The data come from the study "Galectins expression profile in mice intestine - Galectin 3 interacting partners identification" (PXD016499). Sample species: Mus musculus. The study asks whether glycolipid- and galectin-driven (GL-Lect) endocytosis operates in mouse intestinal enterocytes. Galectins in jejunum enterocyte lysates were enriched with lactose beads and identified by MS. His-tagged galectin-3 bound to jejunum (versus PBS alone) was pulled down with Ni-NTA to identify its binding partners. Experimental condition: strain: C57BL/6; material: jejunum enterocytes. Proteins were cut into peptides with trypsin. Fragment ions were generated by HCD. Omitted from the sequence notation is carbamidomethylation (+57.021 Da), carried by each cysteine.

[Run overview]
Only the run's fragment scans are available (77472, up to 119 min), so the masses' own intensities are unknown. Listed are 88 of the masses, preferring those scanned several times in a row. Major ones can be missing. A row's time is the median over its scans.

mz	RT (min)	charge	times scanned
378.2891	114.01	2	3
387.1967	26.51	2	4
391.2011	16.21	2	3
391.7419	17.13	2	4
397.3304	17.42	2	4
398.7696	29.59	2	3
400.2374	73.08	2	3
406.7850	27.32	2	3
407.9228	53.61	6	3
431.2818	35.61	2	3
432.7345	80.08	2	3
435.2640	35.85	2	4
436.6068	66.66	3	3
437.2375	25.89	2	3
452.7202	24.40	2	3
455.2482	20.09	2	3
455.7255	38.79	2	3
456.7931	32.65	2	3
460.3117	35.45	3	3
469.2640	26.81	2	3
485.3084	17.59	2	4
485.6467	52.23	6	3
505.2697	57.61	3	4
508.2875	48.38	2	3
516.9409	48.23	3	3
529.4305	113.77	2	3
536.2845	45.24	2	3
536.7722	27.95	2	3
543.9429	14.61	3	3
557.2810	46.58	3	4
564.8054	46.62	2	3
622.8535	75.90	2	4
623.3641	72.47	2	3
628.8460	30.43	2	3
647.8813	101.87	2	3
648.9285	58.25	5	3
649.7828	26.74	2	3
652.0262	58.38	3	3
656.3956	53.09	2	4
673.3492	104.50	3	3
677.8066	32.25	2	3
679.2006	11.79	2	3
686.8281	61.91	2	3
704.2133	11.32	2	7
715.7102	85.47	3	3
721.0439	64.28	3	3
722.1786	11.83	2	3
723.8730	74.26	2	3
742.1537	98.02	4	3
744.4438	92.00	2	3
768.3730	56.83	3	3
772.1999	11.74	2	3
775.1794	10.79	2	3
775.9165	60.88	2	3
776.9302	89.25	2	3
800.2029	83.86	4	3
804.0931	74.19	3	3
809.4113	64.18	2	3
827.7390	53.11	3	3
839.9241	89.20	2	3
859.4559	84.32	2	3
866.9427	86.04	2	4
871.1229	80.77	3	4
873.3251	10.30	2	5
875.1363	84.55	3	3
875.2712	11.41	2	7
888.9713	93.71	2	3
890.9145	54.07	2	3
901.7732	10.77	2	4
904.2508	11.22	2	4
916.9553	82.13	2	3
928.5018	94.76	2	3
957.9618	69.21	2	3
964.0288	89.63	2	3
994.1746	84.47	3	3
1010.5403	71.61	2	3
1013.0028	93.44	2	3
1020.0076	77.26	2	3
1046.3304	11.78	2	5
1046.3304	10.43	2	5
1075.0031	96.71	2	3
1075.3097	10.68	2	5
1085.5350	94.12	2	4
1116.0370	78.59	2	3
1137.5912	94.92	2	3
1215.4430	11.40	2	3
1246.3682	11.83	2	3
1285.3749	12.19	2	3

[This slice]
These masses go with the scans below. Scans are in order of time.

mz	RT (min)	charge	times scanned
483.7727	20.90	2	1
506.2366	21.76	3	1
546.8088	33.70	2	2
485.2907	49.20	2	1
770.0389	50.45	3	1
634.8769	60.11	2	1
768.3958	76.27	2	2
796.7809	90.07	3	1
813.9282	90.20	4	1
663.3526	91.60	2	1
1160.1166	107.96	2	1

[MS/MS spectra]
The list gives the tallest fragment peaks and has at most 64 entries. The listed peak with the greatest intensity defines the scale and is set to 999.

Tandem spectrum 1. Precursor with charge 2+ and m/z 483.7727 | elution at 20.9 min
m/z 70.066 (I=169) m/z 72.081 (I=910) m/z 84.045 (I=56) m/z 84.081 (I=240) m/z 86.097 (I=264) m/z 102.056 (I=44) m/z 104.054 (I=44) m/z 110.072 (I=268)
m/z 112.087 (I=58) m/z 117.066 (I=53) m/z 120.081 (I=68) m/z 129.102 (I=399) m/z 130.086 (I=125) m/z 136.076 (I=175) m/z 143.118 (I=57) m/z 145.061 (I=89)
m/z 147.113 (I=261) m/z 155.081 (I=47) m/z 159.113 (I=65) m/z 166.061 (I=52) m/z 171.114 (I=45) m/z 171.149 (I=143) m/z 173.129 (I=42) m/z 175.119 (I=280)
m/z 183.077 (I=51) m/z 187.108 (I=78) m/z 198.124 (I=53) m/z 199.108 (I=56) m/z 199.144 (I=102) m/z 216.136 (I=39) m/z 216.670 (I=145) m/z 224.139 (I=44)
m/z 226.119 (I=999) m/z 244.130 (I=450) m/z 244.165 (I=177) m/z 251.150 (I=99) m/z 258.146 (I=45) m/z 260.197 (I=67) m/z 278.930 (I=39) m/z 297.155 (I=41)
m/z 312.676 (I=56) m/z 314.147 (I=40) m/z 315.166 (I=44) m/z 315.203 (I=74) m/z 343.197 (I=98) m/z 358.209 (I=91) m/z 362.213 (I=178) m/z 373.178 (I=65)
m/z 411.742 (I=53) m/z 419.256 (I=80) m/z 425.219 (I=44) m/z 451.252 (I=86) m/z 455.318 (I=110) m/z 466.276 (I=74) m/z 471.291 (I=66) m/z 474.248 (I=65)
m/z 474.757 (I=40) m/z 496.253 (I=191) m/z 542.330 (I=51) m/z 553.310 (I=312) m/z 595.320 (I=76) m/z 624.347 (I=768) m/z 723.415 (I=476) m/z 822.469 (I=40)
Explained peaks: y1 (147.11) | y3 (466.28) | y4 (553.31) | y5 (624.35) | y5^2 (312.68) | y6 (723.42) | y6^2 (362.21) | y7^2 (411.74) | b2 (145.06) | b3 (244.13) | b4 (343.20) | y1-18 (129.10) | y1-17 (130.09) | b3-18 (226.12) | a2 (117.07) | a3 (216.14) | a4 (315.20) | internal VA-28 (143.12) | internal SV-28 (159.11) | internal VA (171.11) | internal VV-28 (171.15) | internal SV (187.11) | internal VV (199.14) | internal VAS (258.15) | immonium V (72.08) | immonium K-17 (84.08) | immonium R-17 (112.09) | immonium Y (136.08)
Sequence: GSVVASYRK, secure, 99%

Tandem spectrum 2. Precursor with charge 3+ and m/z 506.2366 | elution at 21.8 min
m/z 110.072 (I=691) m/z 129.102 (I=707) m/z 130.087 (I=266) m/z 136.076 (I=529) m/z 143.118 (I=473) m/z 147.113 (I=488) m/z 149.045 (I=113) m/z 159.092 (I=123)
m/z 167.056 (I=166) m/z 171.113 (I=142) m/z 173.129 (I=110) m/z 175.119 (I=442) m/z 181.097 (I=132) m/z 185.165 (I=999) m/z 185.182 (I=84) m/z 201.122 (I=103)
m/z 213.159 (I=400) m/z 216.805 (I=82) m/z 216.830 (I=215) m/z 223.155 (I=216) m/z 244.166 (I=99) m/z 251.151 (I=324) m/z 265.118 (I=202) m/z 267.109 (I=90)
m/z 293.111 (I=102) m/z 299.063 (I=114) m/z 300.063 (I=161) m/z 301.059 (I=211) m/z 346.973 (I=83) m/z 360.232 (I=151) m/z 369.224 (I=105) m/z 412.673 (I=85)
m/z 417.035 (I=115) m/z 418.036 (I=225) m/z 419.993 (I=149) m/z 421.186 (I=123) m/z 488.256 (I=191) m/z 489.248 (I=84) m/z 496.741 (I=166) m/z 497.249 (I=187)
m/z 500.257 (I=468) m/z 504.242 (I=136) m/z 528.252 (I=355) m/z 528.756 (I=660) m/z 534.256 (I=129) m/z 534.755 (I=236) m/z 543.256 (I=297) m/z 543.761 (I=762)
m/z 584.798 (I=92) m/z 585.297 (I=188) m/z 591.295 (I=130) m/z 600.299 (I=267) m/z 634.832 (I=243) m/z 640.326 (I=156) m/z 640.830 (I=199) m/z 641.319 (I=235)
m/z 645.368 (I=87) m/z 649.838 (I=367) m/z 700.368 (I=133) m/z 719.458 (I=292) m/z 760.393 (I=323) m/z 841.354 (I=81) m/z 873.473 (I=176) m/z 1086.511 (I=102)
Explained peaks: y1 (175.12) | y4 (500.26) | y6 (700.37) | immonium H (110.07) | immonium Y (136.08)
Sequence: YQHEQMSISHTR, probable, 90%

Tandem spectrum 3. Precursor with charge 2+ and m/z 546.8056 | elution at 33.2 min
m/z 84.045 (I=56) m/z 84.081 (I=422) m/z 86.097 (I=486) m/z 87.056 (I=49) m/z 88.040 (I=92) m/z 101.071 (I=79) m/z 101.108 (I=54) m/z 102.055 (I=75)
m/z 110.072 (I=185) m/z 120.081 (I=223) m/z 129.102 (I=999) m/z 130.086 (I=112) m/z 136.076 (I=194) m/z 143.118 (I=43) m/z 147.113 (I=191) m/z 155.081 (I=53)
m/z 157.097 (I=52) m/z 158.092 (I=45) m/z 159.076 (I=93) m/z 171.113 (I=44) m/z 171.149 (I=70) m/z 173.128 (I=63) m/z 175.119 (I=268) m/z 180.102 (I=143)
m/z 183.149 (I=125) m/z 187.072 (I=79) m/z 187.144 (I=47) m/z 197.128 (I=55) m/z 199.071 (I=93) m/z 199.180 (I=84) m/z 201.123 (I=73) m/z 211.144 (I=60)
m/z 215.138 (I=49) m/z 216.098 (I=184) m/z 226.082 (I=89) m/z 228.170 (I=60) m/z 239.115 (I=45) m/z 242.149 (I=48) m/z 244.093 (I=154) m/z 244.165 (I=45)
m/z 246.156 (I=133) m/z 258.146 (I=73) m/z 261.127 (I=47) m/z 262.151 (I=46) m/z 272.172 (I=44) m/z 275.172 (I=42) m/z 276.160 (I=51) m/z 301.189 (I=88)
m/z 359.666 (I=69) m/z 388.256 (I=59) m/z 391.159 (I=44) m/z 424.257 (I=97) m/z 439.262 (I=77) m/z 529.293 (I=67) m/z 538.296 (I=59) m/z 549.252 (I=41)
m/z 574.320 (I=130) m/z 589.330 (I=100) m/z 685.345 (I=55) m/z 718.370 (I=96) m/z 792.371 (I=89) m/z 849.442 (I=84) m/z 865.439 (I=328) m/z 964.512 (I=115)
Explained peaks: y1 (175.12) | y2 (246.16) | y5 (589.33) | y6 (718.37) | y7 (865.44) | y8 (964.51) | b2 (228.17) | y1-17 (158.09) | b2-17 (211.14) | a1 (101.11) | parent-17^2 (538.30) | immonium E-18 (84.05) | immonium K-17 (84.08) | immonium L/I (86.10) | immonium E (102.06) | immonium F (120.08)
Sequence: KVFETLEAR, secure, 99%

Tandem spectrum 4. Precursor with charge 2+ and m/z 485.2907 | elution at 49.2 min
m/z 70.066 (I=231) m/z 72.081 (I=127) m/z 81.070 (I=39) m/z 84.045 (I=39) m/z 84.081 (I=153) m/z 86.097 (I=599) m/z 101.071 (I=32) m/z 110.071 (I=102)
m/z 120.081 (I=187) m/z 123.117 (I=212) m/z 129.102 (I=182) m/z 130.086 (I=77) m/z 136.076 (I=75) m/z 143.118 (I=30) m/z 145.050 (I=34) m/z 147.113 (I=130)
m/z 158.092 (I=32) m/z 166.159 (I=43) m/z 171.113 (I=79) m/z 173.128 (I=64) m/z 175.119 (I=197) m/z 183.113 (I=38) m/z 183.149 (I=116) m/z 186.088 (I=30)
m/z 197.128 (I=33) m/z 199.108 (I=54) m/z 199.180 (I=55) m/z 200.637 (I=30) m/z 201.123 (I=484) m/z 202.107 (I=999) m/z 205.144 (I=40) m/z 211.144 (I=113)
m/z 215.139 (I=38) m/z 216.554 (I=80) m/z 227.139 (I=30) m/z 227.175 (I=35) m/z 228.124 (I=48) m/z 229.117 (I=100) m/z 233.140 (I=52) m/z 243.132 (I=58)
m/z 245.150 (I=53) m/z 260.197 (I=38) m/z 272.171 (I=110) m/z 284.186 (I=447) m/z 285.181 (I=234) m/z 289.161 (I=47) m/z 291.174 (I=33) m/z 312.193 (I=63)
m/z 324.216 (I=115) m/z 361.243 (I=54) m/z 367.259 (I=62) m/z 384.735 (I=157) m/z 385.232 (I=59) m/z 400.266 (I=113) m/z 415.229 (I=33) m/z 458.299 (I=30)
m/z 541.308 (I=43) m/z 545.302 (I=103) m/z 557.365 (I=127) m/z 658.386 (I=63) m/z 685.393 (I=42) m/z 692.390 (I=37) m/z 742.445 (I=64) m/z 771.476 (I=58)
Explained peaks: y1 (175.12) | y5 (545.30) | y6 (658.39) | y7 (771.48) | b2 (199.11) | b3 (312.19) | y1-17 (158.09) | a2 (171.11) | immonium P (70.07) | immonium V (72.08) | immonium E-18 (84.05) | immonium L/I (86.10)
Sequence: TPLIAAVER, probable, 95%

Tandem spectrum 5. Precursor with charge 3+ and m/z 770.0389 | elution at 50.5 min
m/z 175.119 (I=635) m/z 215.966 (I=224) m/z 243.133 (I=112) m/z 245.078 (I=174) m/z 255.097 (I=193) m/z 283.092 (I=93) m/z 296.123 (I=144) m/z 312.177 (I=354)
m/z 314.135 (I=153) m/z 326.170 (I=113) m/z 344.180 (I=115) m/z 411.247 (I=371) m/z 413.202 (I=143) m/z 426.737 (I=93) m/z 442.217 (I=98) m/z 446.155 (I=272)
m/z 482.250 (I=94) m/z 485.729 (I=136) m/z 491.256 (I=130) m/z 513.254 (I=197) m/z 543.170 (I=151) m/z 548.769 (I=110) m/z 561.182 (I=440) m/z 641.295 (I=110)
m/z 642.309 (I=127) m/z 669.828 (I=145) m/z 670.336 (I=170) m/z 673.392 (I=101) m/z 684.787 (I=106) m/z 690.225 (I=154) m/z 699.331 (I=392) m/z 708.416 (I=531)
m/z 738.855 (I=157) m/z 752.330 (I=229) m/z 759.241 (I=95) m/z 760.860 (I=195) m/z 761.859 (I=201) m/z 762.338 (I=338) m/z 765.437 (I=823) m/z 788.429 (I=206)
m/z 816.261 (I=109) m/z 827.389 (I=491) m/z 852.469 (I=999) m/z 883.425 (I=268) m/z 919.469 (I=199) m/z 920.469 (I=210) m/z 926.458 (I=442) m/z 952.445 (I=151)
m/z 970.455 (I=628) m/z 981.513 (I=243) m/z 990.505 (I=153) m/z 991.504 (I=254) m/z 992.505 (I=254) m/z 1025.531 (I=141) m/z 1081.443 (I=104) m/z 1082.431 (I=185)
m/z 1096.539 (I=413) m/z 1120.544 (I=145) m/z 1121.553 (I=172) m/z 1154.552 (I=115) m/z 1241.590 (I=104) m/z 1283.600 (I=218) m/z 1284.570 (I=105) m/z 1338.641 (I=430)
Explained peaks: y1 (175.12) | y2 (312.18) | y4 (513.25) | y5 (699.33) | y6 (827.39) | y7 (926.46) | y8 (1025.53) | y10 (1241.59) | y11 (1338.64) | y11^2 (669.83) | b8 (883.43) | b8^2 (442.22) | b9 (970.46) | b9^2 (485.73) | b11 (1154.55) | b12 (1283.60) | b12^2 (642.31) | b7-18 (752.33) | b9-18 (952.45) | internal PSE-18 (296.12) | internal PSE (314.14) | internal PSEV (413.20) | internal DESN (446.16) | y11^2 M+1 (670.34)
Sequence: RPADESNLSPSEVVQWSNHR, secure, 99%

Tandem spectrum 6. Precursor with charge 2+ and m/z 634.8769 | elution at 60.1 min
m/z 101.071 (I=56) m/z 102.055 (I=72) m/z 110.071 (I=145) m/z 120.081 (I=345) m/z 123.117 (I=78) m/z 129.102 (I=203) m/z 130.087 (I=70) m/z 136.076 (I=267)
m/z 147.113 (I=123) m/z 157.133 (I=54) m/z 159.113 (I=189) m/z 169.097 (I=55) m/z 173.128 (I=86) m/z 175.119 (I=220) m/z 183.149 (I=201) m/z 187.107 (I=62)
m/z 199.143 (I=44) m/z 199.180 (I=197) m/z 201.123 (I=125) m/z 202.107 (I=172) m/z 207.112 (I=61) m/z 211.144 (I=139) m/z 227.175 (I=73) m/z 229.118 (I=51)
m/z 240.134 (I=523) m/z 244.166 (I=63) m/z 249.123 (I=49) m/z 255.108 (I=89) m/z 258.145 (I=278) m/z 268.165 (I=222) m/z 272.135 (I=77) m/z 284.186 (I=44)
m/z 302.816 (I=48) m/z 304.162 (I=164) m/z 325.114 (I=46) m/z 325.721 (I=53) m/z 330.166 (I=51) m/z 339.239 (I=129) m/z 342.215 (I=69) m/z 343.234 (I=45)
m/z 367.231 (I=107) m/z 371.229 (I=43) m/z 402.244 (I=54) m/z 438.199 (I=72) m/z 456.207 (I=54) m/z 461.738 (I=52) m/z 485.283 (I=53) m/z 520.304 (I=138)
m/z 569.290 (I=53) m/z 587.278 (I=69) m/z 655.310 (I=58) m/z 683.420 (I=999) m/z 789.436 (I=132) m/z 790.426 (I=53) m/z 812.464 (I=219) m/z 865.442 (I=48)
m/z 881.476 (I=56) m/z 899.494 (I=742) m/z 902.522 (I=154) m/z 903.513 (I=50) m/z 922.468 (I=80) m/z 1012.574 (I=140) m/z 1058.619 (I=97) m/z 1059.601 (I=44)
Explained peaks: y1 (147.11) | y2 (244.17) | y6 (789.44) | y7 (902.52) | y9 (1058.62) | b2 (211.14) | b3 (268.17) | b4 (367.23) | y1-18 (129.10) | y1-17 (130.09) | a2 (183.15) | a4 (339.24) | immonium Q (101.07) | immonium F (120.08)
Sequence: [Delta:H(2)C(2)]-LAGVINFQRPK, favoured, 80%

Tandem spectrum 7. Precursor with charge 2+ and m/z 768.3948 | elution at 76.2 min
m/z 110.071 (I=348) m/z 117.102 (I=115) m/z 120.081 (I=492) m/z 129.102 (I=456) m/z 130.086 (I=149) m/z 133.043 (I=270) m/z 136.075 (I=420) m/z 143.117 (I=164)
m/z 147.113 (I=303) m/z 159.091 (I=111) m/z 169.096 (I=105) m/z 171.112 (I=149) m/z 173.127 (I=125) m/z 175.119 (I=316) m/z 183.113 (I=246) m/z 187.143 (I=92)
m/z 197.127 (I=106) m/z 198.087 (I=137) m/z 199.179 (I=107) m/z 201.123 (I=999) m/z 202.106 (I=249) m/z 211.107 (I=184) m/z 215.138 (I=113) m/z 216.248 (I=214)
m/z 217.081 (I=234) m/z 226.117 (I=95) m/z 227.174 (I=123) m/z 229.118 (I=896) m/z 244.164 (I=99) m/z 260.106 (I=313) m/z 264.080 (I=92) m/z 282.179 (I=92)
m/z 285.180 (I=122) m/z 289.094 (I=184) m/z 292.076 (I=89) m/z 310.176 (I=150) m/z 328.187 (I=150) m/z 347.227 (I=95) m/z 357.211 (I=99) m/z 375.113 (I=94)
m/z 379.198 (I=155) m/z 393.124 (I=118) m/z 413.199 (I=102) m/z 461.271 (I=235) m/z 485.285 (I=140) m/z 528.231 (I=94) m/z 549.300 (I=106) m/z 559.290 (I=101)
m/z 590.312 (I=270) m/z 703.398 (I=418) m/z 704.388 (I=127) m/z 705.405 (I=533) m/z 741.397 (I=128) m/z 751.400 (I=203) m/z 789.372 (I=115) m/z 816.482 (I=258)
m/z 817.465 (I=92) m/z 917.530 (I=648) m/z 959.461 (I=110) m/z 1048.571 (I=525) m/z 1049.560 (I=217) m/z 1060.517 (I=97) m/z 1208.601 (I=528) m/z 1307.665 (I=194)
Explained peaks: y1 (147.11) | y3 (347.23) | y4 (461.27) | y5 (590.31) | y6 (703.40) | y7 (816.48) | y8 (917.53) | y9 (1048.57) | y10 (1208.60) | y11 (1307.67) | b2 (229.12) | b3 (328.19) | y1-18 (129.10) | y1-17 (130.09) | b2-18 (211.11) | b3-18 (310.18) | a2 (201.12) | internal TL-28 (187.14) | internal TL-18 (197.13) | internal LL-28 (199.18) | internal TL (215.14) | internal LL (227.17) | internal VC (260.11) | internal CM (292.08) | internal CMT-18 (375.11) | internal CMT (393.12) | immonium C(cam) (133.04)
Sequence: EVVCMTLLENSIK, secure, 99%

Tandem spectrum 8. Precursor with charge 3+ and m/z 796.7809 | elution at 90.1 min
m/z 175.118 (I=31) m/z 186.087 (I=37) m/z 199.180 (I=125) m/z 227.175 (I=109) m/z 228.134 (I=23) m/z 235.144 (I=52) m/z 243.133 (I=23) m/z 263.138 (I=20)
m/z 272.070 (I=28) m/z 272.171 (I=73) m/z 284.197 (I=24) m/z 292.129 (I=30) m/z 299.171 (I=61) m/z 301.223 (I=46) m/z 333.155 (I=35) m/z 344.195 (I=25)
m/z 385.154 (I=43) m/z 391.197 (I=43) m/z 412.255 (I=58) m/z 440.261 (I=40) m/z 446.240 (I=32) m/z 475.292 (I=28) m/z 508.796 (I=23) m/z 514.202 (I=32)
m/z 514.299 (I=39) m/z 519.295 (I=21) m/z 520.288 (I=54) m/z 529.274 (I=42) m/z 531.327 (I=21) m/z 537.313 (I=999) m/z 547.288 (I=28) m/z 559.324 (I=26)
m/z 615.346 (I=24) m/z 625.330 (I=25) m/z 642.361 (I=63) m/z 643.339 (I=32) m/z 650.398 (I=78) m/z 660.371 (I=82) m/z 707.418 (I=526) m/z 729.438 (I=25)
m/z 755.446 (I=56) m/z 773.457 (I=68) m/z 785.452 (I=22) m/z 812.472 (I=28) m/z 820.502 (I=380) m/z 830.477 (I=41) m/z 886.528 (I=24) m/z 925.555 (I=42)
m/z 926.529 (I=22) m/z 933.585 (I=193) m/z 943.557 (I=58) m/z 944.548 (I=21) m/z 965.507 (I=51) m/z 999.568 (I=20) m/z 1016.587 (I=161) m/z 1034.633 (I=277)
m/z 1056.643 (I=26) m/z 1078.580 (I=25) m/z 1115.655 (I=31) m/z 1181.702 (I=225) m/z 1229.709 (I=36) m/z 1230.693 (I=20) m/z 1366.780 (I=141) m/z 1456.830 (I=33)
Explained peaks: y1 (175.12) | y8 (1016.59) | y8^2 (508.80) | y9 (1115.66) | y10 (1229.71) | y10^2 (615.35) | y12 (1456.83) | y13^2 (785.45) | y17^2 (999.57) | b2 (263.14) | b3 (391.20) | y6-17 (755.45) | a2 (235.14)
Sequence: VYQIDTVINLNVPFEVIKQR, probable, 90%
Probably co-isolated: LLGQFTLIGIPPAPR, 2+, precursor 796.98. Ions: b2 (227.18) | y2 (272.17) | b3 (284.20) | b4 (412.26) | y4 (440.26) | y5 (537.31) | b5 (559.32) | y6 (650.40) | b6 (660.37) | y7 (707.42) | b7 (773.46) | y8 (820.50) | y9 (933.59) | b9 (943.56) | y10 (1034.63) | b10 (1056.64) | y11 (1181.70) | y13 (1366.78)

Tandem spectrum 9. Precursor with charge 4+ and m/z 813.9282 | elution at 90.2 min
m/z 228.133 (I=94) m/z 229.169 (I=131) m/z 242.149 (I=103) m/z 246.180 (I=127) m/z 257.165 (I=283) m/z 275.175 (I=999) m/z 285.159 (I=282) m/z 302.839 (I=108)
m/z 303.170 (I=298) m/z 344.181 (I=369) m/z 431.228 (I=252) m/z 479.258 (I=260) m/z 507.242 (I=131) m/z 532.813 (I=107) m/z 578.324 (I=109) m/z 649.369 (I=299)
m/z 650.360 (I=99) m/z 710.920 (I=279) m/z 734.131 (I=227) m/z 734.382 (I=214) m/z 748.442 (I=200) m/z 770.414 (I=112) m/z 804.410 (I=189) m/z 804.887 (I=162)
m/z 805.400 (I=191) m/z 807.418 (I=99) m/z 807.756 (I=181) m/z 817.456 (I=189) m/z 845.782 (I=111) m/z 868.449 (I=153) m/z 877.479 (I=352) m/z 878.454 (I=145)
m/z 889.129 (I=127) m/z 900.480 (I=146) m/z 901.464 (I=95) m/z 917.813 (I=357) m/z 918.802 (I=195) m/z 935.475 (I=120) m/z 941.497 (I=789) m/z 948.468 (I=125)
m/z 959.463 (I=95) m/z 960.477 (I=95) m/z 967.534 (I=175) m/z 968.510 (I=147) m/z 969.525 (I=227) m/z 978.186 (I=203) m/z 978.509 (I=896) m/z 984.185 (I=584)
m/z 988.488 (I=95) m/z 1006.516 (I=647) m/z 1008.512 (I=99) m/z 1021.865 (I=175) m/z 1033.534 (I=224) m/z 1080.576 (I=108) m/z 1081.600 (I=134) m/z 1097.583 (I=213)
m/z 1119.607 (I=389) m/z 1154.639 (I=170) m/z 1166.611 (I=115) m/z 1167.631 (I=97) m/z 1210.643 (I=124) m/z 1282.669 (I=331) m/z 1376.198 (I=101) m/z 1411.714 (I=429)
Explained peaks: y2 (246.18) | y9^2 (532.81) | y12^2 (710.92) | y15^2 (900.48) | y17^2 (1033.53) | y18^2 (1097.58) | y21^3 (845.78) | y23^2 (1376.20) | y23^3 (917.81) | y24^2 (1411.71) | y24^3 (941.50) | y25^3 (984.19) | y26^3 (1021.87) | b2 (303.17) | b3 (431.23) | b2-18 (285.16) | a2 (275.18)
Sequence: [Acetyl]-FLQASEDLLKEHYTDLKDRPFFTGLVK, outside chance, 35%

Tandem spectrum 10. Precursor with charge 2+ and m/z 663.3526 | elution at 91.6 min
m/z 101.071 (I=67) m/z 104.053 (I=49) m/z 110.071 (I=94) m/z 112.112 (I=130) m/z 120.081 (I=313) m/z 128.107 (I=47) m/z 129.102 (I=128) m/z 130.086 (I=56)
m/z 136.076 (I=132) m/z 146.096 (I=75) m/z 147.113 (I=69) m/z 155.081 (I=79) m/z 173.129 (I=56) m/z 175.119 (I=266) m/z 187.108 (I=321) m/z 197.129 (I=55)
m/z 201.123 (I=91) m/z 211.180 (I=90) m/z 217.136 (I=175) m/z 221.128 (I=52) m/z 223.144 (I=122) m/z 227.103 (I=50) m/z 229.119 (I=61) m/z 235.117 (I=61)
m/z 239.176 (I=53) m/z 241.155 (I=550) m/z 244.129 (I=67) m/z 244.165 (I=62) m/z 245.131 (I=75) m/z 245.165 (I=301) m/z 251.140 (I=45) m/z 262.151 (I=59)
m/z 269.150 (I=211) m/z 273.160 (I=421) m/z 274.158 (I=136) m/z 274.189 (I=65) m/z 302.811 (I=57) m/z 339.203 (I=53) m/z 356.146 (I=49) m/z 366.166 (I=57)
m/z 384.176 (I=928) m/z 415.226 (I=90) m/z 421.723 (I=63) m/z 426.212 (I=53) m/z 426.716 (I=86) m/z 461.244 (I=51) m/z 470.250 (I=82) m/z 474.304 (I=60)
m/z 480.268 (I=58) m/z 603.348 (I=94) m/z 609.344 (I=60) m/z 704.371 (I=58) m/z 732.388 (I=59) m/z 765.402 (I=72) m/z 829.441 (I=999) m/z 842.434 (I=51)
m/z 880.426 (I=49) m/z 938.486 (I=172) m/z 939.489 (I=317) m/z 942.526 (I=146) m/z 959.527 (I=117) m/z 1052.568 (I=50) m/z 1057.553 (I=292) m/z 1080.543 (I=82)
Explained peaks: y1 (175.12) | y2 (262.15) | y4 (474.30) | y5 (603.35) | y6 (732.39) | y7 (829.44) | y7^2 (415.23) | y8 (942.53) | y9 (1057.55) | b2 (269.15) | b3 (384.18) | b2-18 (251.14) | b3-18 (366.17) | a2 (241.16) | internal VS (187.11) | internal LD-28 (201.12) | internal PE (227.10) | internal LD (229.12) | internal PEE (356.15)
Sequence: [Delta:H(2)C(2)]-ELDLPEELVSR, favoured, 65%

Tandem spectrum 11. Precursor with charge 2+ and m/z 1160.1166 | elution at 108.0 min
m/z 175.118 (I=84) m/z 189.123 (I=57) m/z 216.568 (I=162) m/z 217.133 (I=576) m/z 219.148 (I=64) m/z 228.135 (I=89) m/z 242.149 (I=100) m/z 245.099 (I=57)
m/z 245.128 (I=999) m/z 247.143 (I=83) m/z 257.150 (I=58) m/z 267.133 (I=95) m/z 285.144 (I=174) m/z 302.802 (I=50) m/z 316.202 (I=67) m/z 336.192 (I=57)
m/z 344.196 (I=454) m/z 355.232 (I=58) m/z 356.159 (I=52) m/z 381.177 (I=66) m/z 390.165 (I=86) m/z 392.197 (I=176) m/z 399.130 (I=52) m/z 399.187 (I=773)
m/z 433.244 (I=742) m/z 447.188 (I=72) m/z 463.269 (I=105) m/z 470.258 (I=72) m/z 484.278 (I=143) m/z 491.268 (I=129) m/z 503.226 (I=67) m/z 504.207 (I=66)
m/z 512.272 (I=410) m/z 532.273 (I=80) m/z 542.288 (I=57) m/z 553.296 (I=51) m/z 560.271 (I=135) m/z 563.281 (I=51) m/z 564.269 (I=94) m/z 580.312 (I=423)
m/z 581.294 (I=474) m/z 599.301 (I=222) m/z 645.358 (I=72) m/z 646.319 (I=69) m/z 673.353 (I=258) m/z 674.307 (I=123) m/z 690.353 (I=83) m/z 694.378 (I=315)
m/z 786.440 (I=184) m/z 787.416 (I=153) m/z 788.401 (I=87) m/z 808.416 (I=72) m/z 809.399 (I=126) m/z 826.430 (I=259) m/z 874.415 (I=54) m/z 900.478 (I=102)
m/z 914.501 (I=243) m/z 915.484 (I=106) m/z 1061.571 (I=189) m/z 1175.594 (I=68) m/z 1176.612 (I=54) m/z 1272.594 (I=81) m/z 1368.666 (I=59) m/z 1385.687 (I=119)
Explained peaks: y2 (189.12) | y3 (336.19) | y4 (433.24) | y5 (580.31) | b2 (285.14) | b3 (399.19) | b4 (512.27) | b5 (599.30) | b7 (826.43) | b12 (1385.69) | b2-18 (267.13) | b3-18 (381.18) | b5-18 (581.29) | b6-18 (694.38) | b7-18 (808.42) | b7-17 (809.40) | b12-17 (1368.67) | a2 (257.15) | a4 (484.28) | internal FP-28 (217.13) | internal FV-28 (219.15) | internal NL (228.14) | internal LQ (242.15) | internal FP (245.13) | internal FV (247.14) | internal PFV (344.20) | internal LLQ (355.23) | internal PYE (390.17) | internal FPF (392.20) | internal PYEG (447.19) | internal NPYE (504.21) | internal PYEGL (560.27) | internal PYEGLL (673.35)
Sequence: [Acetyl]-LENLSLNPYEGLLLQFPFVA, probable, 90%

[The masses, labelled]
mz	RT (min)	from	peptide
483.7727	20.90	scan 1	GSVVASYRK
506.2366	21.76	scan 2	YQHEQMSISHTR
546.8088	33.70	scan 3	KVFETLEAR
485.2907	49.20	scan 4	TPLIAAVER
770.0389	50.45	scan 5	RPADESNLSPSEVVQWSNHR
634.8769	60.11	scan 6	[Delta:H(2)C(2)]-LAGVINFQRPK (uncertain)
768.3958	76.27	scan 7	EVVCMTLLENSIK
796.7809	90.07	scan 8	VYQIDTVINLNVPFEVIKQR
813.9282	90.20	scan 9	[Acetyl]-FLQASEDLLKEHYTDLKDRPFFTGLVK (only a guess)
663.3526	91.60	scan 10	[Delta:H(2)C(2)]-ELDLPEELVSR (uncertain)
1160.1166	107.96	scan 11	[Acetyl]-LENLSLNPYEGLLLQFPFVA